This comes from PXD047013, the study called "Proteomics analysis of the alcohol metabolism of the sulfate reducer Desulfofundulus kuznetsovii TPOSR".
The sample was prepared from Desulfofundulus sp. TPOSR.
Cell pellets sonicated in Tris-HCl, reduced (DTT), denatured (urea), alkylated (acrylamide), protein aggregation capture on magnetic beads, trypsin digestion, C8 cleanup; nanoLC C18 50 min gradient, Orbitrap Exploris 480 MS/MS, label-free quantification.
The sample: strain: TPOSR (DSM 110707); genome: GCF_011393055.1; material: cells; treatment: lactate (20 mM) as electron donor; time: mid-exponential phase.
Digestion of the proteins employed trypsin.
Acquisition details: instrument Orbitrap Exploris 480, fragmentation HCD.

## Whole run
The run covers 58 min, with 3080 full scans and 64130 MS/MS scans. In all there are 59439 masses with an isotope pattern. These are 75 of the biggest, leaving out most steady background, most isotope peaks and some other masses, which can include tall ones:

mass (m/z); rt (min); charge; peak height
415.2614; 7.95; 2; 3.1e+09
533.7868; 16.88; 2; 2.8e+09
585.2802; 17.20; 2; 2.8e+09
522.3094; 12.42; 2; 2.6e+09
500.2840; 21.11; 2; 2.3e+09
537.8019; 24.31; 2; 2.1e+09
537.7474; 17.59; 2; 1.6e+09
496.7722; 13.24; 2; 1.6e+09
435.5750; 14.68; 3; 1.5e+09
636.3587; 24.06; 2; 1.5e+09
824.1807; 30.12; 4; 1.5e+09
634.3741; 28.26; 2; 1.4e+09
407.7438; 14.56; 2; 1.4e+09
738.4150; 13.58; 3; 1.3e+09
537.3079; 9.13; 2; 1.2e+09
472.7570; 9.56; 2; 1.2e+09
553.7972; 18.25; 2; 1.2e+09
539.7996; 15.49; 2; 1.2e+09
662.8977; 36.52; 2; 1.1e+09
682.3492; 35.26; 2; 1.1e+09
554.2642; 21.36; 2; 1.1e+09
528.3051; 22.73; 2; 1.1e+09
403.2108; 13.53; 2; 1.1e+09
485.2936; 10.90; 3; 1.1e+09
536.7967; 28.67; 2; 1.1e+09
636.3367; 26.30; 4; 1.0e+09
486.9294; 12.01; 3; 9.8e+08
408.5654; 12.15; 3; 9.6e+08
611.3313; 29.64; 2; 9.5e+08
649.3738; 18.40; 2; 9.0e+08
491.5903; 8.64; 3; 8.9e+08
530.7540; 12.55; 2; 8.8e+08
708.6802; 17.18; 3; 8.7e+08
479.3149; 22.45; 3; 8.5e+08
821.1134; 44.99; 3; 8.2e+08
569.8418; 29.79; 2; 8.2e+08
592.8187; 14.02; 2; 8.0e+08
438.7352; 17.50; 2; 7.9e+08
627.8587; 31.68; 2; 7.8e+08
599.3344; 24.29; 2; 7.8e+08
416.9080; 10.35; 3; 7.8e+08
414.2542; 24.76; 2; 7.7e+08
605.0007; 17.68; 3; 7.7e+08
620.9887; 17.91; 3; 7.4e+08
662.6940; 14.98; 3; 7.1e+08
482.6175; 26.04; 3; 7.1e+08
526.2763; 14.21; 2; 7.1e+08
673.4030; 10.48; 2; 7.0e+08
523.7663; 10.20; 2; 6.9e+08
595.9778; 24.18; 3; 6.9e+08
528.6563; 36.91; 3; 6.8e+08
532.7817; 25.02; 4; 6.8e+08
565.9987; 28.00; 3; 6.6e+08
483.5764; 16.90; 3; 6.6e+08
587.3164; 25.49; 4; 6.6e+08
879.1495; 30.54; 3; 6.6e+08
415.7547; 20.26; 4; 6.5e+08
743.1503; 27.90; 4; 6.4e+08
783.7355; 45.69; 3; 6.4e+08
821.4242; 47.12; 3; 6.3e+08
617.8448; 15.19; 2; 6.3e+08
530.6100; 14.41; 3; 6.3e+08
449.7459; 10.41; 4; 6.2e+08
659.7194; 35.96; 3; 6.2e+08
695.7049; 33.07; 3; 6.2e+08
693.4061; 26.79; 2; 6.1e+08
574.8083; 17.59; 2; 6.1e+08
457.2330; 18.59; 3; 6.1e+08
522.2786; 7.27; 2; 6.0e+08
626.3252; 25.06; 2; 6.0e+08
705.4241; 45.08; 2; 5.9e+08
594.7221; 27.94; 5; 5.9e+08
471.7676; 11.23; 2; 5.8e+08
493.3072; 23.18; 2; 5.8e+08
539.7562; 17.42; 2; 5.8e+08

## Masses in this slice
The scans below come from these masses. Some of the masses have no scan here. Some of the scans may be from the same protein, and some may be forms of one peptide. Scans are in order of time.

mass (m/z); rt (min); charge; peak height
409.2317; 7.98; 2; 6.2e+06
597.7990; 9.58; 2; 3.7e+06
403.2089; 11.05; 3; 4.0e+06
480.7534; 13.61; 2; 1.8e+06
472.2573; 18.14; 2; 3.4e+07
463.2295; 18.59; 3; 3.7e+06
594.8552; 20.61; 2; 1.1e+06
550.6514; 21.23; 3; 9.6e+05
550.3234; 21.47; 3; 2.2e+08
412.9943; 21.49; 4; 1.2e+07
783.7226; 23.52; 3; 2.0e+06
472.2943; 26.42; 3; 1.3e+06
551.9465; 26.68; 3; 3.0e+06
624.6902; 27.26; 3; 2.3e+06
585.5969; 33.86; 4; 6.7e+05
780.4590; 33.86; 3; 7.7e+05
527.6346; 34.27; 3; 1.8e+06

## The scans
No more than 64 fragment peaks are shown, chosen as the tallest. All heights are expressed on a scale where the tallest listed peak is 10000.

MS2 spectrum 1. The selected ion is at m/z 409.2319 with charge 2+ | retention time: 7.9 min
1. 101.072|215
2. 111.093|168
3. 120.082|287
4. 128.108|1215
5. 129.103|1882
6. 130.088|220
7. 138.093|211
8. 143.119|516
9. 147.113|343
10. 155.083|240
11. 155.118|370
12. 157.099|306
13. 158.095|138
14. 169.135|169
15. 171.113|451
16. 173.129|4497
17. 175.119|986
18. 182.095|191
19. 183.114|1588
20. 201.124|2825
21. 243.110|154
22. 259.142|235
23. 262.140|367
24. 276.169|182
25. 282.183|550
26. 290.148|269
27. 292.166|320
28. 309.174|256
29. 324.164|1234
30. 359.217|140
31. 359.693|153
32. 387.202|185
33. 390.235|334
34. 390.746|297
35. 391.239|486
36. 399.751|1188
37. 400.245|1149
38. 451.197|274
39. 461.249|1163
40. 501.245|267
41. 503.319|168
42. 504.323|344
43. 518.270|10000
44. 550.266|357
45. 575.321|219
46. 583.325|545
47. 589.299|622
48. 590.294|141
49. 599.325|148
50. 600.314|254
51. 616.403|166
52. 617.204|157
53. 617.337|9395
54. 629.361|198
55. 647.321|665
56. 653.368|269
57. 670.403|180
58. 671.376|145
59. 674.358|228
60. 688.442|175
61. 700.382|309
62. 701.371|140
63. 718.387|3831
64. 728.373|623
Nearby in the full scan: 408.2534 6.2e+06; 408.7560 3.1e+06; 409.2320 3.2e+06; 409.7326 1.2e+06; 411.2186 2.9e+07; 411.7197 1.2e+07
First choice: VTVGGQTR [almost certain, 99%]
Labelled peaks:
175.119  y1
276.169  y2
461.249  y4
518.270  y5
617.337  y6
309.174  y6(2+)
718.387  y7
201.124  b2
158.095  y1-NH3
259.142  y2-NH3
387.202  y3-NH3
501.245  y5-NH3
599.325  y6-H2O
600.314  y6-NH3
700.382  y7-H2O
183.114  b2-H2O
282.183  b3-H2O
173.129  a2
129.103  int. VG-CO
157.099  int. VG
243.110  int. GGQ
101.072  immonium Q

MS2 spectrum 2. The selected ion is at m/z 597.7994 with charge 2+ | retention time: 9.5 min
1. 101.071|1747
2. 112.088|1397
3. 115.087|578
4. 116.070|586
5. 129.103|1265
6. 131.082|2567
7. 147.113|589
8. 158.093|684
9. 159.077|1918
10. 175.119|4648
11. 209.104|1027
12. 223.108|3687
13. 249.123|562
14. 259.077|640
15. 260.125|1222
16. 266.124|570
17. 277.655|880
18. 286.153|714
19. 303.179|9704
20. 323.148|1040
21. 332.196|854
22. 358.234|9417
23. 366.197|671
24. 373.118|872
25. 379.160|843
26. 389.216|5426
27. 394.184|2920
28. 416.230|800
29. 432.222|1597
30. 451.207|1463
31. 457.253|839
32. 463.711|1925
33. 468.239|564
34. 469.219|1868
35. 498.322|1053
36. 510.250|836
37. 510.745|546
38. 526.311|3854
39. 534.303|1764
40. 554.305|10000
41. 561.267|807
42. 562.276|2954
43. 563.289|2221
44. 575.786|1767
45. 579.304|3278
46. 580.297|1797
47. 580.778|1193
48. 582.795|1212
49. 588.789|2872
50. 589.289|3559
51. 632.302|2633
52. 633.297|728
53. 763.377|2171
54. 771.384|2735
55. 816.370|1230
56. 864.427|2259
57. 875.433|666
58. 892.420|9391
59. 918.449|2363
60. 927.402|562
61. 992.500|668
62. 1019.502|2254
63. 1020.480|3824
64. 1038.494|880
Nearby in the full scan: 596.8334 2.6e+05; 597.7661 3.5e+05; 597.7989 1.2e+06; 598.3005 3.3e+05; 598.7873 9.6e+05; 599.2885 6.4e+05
First choice: SATFRAEEQR [almost certain, 99%]
Labelled peaks:
175.119  y1
303.179  y2
432.222  y3
561.267  y4
632.302  y5
468.239  y7(2+)
159.077  b2
260.125  b3
763.377  b7
892.420  b8
1020.480  b9
510.745  b9(2+)
158.093  y1-NH3
286.153  y2-NH3
771.384  y6-NH3
918.449  y7-NH3
1019.502  y8-NH3
510.250  y8-NH3(2+)
131.082  a2
864.427  a8
588.789  precursor-H2O(2+)
589.289  precursor-NH3(2+)
249.123  int. TF
101.071  immonium Q
112.088  immonium R-NH3
Probable co-eluting peptide: SYQM[Oxidation]DPPNAR, 2+, precursor 597.77. Ions: b3 379.160, y4 457.253, y5 554.305, y7 816.370

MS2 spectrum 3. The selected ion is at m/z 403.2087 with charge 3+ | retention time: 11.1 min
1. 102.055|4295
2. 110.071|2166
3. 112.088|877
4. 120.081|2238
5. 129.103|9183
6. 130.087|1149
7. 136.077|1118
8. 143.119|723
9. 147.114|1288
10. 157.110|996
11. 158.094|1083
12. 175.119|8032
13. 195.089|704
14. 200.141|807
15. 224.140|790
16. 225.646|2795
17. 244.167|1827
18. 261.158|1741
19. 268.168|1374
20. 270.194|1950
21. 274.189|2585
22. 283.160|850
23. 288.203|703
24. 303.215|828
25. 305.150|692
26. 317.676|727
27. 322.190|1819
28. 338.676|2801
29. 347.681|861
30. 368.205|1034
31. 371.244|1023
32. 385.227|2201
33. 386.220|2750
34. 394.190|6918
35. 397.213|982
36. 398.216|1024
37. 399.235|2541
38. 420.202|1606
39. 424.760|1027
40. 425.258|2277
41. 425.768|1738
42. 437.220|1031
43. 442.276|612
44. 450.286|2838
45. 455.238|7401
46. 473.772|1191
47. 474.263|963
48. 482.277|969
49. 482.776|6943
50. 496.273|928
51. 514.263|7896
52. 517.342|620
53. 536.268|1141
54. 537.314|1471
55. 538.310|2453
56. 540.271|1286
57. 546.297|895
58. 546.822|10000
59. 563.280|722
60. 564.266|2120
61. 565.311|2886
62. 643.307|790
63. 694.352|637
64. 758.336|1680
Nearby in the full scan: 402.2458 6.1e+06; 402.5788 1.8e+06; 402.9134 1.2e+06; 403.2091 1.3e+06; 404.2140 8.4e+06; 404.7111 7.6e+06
First choice: unidentified

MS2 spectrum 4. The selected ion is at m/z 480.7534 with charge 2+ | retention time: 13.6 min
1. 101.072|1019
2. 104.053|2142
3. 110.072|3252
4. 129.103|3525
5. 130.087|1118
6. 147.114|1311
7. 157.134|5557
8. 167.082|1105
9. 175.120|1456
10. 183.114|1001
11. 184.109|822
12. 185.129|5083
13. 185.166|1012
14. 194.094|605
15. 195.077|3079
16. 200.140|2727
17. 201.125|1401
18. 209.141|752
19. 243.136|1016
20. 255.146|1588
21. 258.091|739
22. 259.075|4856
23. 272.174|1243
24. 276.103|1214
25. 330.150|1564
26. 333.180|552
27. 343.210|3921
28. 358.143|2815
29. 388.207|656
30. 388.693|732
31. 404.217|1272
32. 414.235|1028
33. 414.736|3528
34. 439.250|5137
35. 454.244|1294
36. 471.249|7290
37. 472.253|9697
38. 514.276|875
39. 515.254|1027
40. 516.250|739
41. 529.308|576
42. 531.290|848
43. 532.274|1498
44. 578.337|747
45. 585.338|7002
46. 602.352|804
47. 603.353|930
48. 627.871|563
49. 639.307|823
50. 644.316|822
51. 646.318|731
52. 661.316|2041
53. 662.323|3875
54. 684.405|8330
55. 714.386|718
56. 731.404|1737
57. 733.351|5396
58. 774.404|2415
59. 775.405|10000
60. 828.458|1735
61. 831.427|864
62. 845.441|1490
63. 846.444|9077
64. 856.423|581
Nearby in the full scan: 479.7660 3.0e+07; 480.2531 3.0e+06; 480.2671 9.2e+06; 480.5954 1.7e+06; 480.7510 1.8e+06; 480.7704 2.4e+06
First choice: QM[Oxidation]VIEAPR at M+1 [highly likely, 90%]
Labelled peaks:
175.120  y1
272.174  y2
343.210  y3
472.253  y4
585.338  y5
684.405  y6
276.103  b2
255.146  y2-NH3
454.244  y4-H2O
258.091  b2-H2O
259.075  b2-NH3
358.143  b3-NH3
101.072  a1
471.249  precursor-H2O(2+)
104.053  immonium M

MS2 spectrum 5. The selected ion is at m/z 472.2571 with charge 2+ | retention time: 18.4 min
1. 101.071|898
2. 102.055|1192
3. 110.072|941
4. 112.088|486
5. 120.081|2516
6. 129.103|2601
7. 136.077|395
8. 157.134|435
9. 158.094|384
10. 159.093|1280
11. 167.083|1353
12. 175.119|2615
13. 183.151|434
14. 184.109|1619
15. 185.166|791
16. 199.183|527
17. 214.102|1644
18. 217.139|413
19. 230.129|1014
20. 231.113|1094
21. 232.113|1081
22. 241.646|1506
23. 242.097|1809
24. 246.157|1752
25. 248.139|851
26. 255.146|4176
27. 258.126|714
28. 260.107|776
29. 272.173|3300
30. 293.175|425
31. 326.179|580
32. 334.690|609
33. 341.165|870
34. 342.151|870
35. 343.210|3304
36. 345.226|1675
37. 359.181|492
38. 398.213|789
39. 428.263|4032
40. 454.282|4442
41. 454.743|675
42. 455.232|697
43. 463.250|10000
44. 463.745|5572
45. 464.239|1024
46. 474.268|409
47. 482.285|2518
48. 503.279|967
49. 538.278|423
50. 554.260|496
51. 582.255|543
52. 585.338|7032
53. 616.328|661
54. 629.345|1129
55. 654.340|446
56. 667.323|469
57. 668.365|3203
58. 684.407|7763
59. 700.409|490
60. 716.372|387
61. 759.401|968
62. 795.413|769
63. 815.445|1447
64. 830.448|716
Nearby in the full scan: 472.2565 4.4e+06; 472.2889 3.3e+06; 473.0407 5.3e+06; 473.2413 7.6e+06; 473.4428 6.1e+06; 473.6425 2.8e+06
First choice: QMVIEAPR [almost certain, 99%]
Labelled peaks:
175.119  y1
272.173  y2
343.210  y3
585.338  y5
293.175  y5(2+)
684.407  y6
815.445  y7
260.107  b2
359.181  b3
158.094  y1-NH3
255.146  y2-NH3
326.179  y3-NH3
242.097  b2-H2O
341.165  b3-H2O
342.151  b3-NH3
455.232  b4-NH3
101.071  a1
232.113  a2
463.250  precursor-H2O(2+)
463.745  precursor-NH3(2+)
102.055  immonium E
112.088  immonium R-NH3

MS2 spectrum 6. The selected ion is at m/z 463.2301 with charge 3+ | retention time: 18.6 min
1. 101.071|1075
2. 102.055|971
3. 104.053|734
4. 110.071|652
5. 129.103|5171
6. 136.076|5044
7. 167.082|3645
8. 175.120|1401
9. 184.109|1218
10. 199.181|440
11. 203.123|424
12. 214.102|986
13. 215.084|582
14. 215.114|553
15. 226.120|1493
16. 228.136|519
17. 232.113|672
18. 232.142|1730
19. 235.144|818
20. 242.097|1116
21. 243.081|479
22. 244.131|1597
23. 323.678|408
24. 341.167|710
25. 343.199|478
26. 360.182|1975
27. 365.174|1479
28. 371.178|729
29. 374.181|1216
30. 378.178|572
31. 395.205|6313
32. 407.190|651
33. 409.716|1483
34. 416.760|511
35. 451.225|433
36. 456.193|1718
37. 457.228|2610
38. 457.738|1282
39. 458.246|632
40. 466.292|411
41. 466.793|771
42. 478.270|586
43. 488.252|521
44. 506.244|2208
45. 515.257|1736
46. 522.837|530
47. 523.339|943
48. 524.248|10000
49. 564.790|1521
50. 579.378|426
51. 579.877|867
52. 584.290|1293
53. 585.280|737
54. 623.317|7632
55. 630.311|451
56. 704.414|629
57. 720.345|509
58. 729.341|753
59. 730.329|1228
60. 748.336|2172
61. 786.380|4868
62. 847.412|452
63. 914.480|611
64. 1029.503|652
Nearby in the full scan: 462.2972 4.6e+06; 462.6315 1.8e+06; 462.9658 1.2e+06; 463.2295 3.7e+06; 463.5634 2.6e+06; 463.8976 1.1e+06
First choice: QMVDKYVEYGR [almost certain, 99%]
Labelled peaks:
175.120  y1
232.142  y2
395.205  y3
524.248  y4
623.317  y5
786.380  y6
914.480  y7
457.738  y7(2+)
1029.503  y8
515.257  y8(2+)
564.790  y9(2+)
630.311  y10(2+)
215.114  y2-NH3
378.178  y3-NH3
242.097  b2-H2O
243.081  b2-NH3
341.167  b3-H2O
456.193  b4-H2O
584.290  b5-H2O
748.336  b6-NH3
374.181  b6-H2O(2+)
847.412  b7-NH3
101.071  a1
232.113  a2
457.228  precursor-H2O(3+)
244.131  int. DK
343.199  int. VDK
102.055  immonium E
104.053  immonium M
136.076  immonium Y

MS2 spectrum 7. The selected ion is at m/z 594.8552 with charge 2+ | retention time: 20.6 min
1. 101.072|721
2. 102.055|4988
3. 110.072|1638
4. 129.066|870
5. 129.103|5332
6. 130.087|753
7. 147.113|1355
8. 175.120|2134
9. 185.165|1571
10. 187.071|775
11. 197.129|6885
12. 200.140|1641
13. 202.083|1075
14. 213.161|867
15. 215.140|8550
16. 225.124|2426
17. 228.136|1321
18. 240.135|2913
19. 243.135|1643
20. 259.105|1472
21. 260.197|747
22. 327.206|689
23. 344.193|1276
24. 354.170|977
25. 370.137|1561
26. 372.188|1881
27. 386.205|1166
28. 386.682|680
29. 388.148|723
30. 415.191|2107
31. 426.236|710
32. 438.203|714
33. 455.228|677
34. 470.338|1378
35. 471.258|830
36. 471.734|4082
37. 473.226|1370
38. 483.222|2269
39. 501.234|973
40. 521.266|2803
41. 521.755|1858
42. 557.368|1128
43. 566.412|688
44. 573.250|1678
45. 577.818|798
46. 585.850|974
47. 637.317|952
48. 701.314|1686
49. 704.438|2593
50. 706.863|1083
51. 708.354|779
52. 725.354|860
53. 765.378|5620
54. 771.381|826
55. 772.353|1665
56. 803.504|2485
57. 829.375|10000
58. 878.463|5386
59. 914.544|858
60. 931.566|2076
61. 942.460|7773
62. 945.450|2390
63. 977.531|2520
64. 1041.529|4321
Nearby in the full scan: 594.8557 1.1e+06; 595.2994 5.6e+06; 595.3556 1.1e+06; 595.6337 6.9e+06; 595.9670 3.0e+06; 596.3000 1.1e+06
First choice: EKQVFSPIIK [almost certain, 99%]
Labelled peaks:
147.113  y1
260.197  y2
470.338  y4
557.368  y5
704.438  y6
803.504  y7
931.566  y8
386.205  b3
129.103  y1-H2O
130.087  y1-NH3
914.544  y8-NH3
240.135  b2-H2O
102.055  a1
585.850  precursor-H2O(2+)
101.072  immonium Q

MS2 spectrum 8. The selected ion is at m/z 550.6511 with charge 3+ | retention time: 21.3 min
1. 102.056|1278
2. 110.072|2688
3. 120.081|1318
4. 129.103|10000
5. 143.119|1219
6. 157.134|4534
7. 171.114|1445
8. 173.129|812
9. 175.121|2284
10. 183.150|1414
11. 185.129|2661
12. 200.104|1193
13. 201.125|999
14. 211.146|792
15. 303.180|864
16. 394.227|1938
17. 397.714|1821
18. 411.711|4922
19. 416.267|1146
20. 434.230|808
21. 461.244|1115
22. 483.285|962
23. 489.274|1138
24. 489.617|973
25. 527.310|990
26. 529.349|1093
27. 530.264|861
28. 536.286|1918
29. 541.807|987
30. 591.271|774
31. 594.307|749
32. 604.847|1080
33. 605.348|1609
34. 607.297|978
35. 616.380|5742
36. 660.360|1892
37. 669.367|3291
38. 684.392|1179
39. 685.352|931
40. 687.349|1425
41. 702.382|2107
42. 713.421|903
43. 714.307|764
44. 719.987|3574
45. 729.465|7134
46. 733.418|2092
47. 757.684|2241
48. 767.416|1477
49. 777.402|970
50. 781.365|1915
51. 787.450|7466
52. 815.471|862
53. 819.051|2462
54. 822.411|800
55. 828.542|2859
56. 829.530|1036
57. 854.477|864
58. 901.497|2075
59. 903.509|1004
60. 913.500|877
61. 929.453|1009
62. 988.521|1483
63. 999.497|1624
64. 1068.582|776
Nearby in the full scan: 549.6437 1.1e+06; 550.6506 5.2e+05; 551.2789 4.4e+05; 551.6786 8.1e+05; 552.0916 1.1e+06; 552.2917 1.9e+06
First choice: ALKEAGN[Deamidated]HVISIIGAR [highly likely, 95%]
Labelled peaks:
175.121  y1
303.180  y3
416.267  y4
529.349  y5
616.380  y6
729.465  y7
828.542  y8
604.847  y12(2+)
669.367  y13(2+)
733.418  y14(2+)
185.129  b2
685.352  b7
822.411  b8
411.711  b8(2+)
461.244  b9(2+)
660.360  y13-H2O(2+)
157.134  a2
102.056  immonium E
110.072  immonium H
605.348  y12(2+) 13C

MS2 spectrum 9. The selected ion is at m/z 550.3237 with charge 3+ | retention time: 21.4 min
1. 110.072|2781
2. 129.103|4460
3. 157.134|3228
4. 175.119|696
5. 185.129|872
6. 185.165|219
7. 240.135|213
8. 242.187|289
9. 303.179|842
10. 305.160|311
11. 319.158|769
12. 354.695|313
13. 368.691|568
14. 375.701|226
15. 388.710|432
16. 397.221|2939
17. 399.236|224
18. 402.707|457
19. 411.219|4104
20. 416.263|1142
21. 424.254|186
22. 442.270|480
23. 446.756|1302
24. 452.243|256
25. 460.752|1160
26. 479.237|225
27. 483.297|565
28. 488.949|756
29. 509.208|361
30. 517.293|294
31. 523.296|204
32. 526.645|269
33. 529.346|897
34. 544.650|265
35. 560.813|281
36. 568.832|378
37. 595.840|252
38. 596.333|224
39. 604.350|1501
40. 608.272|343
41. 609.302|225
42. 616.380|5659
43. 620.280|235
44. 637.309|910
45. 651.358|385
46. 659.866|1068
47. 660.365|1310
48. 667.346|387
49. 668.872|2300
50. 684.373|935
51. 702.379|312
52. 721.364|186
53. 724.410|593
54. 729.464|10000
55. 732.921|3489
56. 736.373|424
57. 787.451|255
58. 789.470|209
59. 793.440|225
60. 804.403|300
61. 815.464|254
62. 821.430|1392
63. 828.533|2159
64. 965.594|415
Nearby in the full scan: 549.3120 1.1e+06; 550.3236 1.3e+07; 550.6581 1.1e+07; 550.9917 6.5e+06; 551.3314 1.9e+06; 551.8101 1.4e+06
Against scan 8, this peptide measures about 0.98 Da lighter. Recurring here: that scan's b2, y1, y3, y4, y5, y6, y7 and y8. Moved by the same mass, divided by the ion's charge: that scan's b7 to 684.373, b8 to 821.430, b8(2+) to 411.219, b9(2+) to 460.752, y12(2+) to 604.350.
First choice: ALKEAGNHVISIIGAR [almost certain, 99%]
Labelled peaks:
175.119  y1
303.179  y3
416.263  y4
529.346  y5
616.380  y6
729.464  y7
828.533  y8
965.594  y9
483.297  y9(2+)
568.832  y11(2+)
604.350  y12(2+)
668.872  y13(2+)
732.921  y14(2+)
488.949  y14(3+)
789.470  y15(2+)
526.645  y15(3+)
185.129  b2
442.270  b4
684.373  b7
821.430  b8
411.219  b8(2+)
460.752  b9(2+)
517.293  b10(2+)
560.813  b11(2+)
399.236  y4-NH3
595.840  y12-NH3(2+)
659.866  y13-H2O(2+)
660.365  y13-NH3(2+)
724.410  y14-NH3(2+)
424.254  b4-H2O
667.346  b7-NH3
804.403  b8-NH3
402.707  b8-NH3(2+)
452.243  b9-NH3(2+)
157.134  a2
544.650  precursor-NH3(3+)
242.187  int. LK
110.072  immonium H

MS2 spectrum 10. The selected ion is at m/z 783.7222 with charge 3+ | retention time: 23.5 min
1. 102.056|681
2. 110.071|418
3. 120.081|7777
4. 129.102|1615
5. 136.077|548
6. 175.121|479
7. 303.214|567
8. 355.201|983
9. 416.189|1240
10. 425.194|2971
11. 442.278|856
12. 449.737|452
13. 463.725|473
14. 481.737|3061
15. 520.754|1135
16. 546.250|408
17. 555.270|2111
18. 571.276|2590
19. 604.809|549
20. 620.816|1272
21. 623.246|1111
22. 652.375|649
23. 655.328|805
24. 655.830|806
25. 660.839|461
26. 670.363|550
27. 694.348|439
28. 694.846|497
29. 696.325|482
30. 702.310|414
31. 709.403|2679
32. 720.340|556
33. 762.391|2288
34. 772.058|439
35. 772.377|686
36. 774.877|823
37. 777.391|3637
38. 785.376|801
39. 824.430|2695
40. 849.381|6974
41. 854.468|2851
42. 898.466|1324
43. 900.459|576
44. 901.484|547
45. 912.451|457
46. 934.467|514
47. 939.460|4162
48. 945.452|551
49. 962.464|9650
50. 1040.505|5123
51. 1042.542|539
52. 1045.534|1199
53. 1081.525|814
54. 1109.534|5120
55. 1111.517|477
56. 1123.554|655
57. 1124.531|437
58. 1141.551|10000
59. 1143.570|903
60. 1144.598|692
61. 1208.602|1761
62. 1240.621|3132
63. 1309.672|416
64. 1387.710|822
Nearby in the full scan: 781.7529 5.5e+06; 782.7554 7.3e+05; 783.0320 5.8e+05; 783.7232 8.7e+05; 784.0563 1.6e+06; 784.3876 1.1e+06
First choice: M[Oxidation]R[Methyl]EVSSELFVTTDDGSYVRK [about even, 40%]; or M[Oxidation]RE[Methyl]VSSELFVTTDDGSYVRK [about even, 40%]; or M[Oxidation]REVSSE[Methyl]LFVTTDDGSYVRK [less likely, 5%]
Labelled peaks (best match):
303.214  y2
652.375  y5
709.403  y6
355.201  y6(2+)
824.430  y7
939.460  y8
1040.505  y9
520.754  y9(2+)
1141.551  y10
571.276  y10(2+)
1240.621  y11
620.816  y11(2+)
694.348  y12(2+)
720.340  b6
849.381  b7
425.194  b7(2+)
962.464  b8
481.737  b8(2+)
1109.534  b9
555.270  b9(2+)
1208.602  b10
604.809  b10(2+)
655.328  b11(2+)
129.102  y1-H2O
1123.554  y10-H2O
1124.531  y10-NH3
785.376  b7-CH4SO
416.189  b7-H2O(2+)
898.466  b8-CH4SO
1045.534  b9-CH4SO
1144.598  b10-CH4SO
934.467  a8
762.391  precursor-CH4SO(3+)
102.056  immonium E
120.081  immonium F
136.077  immonium Y
655.830  b11(2+) 13C
694.846  y12(2+) 13C

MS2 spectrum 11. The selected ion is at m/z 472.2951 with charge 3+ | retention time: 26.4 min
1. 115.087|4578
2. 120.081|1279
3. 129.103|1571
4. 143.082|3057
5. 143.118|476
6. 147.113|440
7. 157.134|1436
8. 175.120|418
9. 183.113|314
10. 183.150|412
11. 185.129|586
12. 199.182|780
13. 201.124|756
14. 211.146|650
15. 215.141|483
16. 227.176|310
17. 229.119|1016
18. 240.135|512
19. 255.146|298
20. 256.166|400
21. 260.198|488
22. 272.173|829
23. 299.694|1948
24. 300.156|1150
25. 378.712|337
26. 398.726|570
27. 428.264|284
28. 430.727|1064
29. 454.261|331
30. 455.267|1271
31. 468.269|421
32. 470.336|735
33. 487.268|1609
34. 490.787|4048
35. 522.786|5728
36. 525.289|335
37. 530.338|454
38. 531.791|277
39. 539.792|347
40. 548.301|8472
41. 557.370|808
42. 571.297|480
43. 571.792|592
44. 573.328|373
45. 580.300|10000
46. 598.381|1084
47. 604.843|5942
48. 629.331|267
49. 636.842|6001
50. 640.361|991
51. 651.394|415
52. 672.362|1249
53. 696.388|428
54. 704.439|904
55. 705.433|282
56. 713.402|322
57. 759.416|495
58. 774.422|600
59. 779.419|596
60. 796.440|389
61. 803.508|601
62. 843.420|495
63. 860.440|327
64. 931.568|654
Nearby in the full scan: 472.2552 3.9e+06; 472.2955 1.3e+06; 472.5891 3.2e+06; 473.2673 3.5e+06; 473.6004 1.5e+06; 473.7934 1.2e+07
Against scan 7, the neutral mass is about 226.17 Da heavier. Recurring here: scan 7's y1, y2, y4, y5, y6, y7 and y8.
First choice: ILEKQVFSPIIK [highly likely, 90%]
Labelled peaks:
147.113  y1
260.198  y2
470.336  y4
557.370  y5
704.439  y6
803.508  y7
931.568  y8
530.338  y9(2+)
651.394  y11(2+)
227.176  b2
129.103  y1-H2O
199.182  a2
120.081  immonium F

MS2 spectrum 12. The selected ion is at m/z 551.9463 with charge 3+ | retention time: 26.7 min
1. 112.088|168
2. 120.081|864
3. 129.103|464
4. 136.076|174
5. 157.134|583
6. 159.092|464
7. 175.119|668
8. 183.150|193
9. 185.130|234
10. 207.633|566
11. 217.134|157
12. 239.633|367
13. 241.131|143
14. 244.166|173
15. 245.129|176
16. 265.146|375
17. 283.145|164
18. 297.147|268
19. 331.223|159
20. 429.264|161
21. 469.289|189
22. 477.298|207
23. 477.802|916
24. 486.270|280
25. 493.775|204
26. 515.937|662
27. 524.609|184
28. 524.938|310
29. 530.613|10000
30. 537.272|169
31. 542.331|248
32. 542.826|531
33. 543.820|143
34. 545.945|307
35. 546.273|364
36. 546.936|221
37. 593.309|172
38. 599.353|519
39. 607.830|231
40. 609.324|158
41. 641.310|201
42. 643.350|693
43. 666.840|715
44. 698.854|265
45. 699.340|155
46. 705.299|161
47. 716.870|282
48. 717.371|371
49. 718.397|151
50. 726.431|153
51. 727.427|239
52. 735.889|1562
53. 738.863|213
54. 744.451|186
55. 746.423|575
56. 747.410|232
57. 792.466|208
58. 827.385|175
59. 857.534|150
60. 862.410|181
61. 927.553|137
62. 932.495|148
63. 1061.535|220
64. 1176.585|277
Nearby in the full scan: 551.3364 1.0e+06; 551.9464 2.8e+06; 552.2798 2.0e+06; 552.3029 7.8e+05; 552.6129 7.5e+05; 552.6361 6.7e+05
First choice: TRDLLFWEDRM[Oxidation]R [almost certain, 99%]
Labelled peaks:
175.119  y1
239.633  y3(2+)
297.147  y4(2+)
486.270  b4
599.353  b5
746.423  b6
932.495  b7
1061.535  b8
1176.585  b9
666.840  b10(2+)
207.633  y3-CH4SO(2+)
265.146  y4-CH4SO(2+)
705.299  y5-NH3
241.131  b2-NH3
530.613  precursor-CH4SO(3+)
545.945  precursor-H2O(3+)
546.273  precursor-NH3(3+)
112.088  immonium R-NH3
120.081  immonium F
159.092  immonium W

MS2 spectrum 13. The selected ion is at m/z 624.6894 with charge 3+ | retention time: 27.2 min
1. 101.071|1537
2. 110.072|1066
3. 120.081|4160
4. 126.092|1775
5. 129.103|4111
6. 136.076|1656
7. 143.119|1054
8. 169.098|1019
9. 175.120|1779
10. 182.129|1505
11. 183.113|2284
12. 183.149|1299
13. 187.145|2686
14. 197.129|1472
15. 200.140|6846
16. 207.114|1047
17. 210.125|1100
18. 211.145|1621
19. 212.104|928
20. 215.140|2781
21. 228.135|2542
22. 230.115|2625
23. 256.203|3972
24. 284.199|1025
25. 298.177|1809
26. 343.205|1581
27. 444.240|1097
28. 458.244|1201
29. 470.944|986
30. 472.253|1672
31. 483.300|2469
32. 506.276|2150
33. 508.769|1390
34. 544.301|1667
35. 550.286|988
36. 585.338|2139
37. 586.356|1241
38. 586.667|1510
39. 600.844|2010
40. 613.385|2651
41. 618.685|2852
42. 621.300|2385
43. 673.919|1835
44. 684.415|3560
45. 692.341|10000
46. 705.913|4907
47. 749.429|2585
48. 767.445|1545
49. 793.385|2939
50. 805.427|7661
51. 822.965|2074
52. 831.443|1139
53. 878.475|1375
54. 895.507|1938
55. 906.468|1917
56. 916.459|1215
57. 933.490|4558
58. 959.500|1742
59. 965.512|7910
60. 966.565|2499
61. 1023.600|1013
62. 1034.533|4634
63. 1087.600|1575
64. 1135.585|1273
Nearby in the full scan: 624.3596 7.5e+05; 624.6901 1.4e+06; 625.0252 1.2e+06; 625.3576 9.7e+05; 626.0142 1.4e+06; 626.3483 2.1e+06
First choice: QVFSPIIKQM[Oxidation]VIEAPR [almost certain, 99%]
Labelled peaks:
175.120  y1
472.253  y4
585.338  y5
831.443  y7
959.500  y8
1087.600  y9
544.301  y9(2+)
600.844  y10(2+)
705.913  y12(2+)
749.429  y13(2+)
822.965  y14(2+)
228.135  b2
895.507  y8-CH4SO
210.125  b2-H2O
767.445  b7-H2O
1023.600  b9-H2O
101.071  a1
200.140  a2
618.685  precursor-H2O(3+)
298.177  int. SPI
120.081  immonium F
Probable co-eluting peptide: LTTQIADSIMR, 2+, precursor 624.83. Ions: b2 215.140, y4 506.276, y5 621.300, y6 692.341, y7 805.427, y8 933.490, y9 1034.533, y10 1135.585

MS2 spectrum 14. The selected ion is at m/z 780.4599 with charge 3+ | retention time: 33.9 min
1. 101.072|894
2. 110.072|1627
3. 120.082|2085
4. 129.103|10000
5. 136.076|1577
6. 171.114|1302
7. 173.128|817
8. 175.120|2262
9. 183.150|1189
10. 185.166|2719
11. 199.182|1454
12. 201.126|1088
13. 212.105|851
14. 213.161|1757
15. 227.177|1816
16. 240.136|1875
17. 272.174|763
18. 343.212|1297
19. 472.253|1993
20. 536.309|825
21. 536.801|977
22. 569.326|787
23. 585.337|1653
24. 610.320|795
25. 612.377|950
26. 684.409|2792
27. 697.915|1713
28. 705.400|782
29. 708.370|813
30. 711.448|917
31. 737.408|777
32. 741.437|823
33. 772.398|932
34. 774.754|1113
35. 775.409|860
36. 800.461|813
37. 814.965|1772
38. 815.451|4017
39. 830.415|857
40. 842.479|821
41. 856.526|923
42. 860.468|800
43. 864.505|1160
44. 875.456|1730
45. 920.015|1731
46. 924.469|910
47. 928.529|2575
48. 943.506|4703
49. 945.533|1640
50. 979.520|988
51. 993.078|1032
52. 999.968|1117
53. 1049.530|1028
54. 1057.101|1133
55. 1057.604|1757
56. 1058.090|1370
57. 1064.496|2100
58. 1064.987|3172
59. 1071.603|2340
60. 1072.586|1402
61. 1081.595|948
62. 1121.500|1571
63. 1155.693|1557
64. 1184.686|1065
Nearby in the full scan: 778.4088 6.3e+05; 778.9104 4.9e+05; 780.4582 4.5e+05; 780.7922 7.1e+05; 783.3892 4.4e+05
Compared with scan 11, this peptide measures about 924.49 Da heavier. The peaks in common include scan 11's b2. Shifted by that mass: that scan's y1 to 1071.603 (y9 here), y2 to 1184.686 (y10 here).
First choice: ILEKQVFSPIIKQMVIEAPR [almost certain, 99%]
Labelled peaks:
175.120  y1
272.174  y2
343.212  y3
472.253  y4
585.337  y5
684.409  y6
815.451  y7
943.506  y8
1071.603  y9
536.309  y9(2+)
1184.686  y10
697.915  y12(2+)
741.437  y13(2+)
814.965  y14(2+)
864.505  y15(2+)
928.529  y16(2+)
1057.101  y18(2+)
227.177  b2
612.377  b5
711.448  b6
945.533  b8
1155.693  b10
920.015  y16-NH3(2+)
199.182  a2
185.166  int. VI-CO
213.161  int. VI
101.072  immonium Q
120.082  immonium F
1057.604  y18(2+) 13C

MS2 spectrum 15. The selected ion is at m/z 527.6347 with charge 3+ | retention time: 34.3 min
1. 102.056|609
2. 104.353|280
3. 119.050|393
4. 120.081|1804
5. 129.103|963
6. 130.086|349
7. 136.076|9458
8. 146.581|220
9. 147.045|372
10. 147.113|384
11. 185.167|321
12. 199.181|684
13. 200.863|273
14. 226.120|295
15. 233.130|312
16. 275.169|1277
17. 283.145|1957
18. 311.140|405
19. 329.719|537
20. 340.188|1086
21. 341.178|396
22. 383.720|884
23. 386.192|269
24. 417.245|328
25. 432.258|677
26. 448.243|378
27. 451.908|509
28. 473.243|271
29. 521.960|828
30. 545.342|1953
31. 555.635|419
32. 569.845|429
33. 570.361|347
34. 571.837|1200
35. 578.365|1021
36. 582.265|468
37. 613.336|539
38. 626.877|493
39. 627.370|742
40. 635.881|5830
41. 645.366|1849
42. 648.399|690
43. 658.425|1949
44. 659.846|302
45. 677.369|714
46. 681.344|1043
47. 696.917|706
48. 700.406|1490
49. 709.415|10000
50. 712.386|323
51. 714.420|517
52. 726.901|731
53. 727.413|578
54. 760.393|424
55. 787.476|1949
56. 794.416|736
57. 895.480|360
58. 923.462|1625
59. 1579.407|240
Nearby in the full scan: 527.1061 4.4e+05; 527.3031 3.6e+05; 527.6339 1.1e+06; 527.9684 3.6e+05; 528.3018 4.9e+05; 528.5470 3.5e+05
First choice: YFDRVLELLREK [almost certain, 99%]
Labelled peaks:
147.113  y1
432.258  y3
545.342  y4
658.425  y5
329.719  y5(2+)
787.476  y6
578.365  y9(2+)
635.881  y10(2+)
709.415  y11(2+)
311.140  b2
582.265  b4
681.344  b5
794.416  b6
923.462  b7
129.103  y1-H2O
130.086  y1-NH3
569.845  y9-NH3(2+)
626.877  y10-H2O(2+)
627.370  y10-NH3(2+)
700.406  y11-H2O(2+)
283.145  a2
521.960  precursor-NH3(3+)
102.056  immonium E
120.081  immonium F
136.076  immonium Y

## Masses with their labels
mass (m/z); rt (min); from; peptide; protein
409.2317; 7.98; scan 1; VTVGGQTR; Ferredoxin--NADP+ reductase (A0A1M6I5J4)
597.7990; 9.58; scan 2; SATFRAEEQR; Ferredoxin--NADP+ reductase (A0A1M6I5J4)
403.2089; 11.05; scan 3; unknown; -
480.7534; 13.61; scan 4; QM[Oxidation]VIEAPR at M+1; Ferredoxin--NADP+ reductase (A0A1M6I5J4)
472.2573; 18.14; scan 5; QMVIEAPR; Ferredoxin--NADP+ reductase (A0A1M6I5J4)
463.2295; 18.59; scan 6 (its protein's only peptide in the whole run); QMVDKYVEYGR; DUF2680 domain-containing protein (A0A6N7IMM3) (rests on one peptide)
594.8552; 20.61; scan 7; EKQVFSPIIK; Ferredoxin--NADP+ reductase (A0A1M6I5J4)
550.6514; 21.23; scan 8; ALKEAGN[Deamidated]HVISIIGAR; Ferredoxin--NADP+ reductase (A0A1M6I5J4)
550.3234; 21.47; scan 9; ALKEAGNHVISIIGAR; Ferredoxin--NADP+ reductase (A0A1M6I5J4)
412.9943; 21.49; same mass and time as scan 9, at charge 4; ALKEAGNHVISIIGAR; Ferredoxin--NADP+ reductase (A0A1M6I5J4)
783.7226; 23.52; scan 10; M[Oxidation]R[Methyl]EVSSELFVTTDDGSYVRK (site uncertain); Ferredoxin--NADP+ reductase (A0A1M6I5J4)
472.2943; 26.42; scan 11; ILEKQVFSPIIK; Ferredoxin--NADP+ reductase (A0A1M6I5J4)
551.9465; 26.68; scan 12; TRDLLFWEDRM[Oxidation]R; Ferredoxin--NADP+ reductase (A0A1M6I5J4)
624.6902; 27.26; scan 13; QVFSPIIKQM[Oxidation]VIEAPR; Ferredoxin--NADP+ reductase (A0A1M6I5J4)
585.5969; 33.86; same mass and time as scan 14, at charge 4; ILEKQVFSPIIKQMVIEAPR; Ferredoxin--NADP+ reductase (A0A1M6I5J4)
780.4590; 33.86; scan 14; ILEKQVFSPIIKQMVIEAPR; Ferredoxin--NADP+ reductase (A0A1M6I5J4)
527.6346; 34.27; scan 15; YFDRVLELLREK; Precorrin-2 C20-methyltransferase (A0A1M6DKB7)

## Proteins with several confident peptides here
- Scans 1, 2, 4, 5, 7, 8, 9, 10, 11, 12, 13 and 14: 10 peptides of Ferredoxin--NADP+ reductase (SAMN02745219_02205, A0A1M6I5J4, Desulfofundulus thermosubterraneus). These scans cover residues 4-23, 119-164, 229-236 and 259-268 of its 283 residues.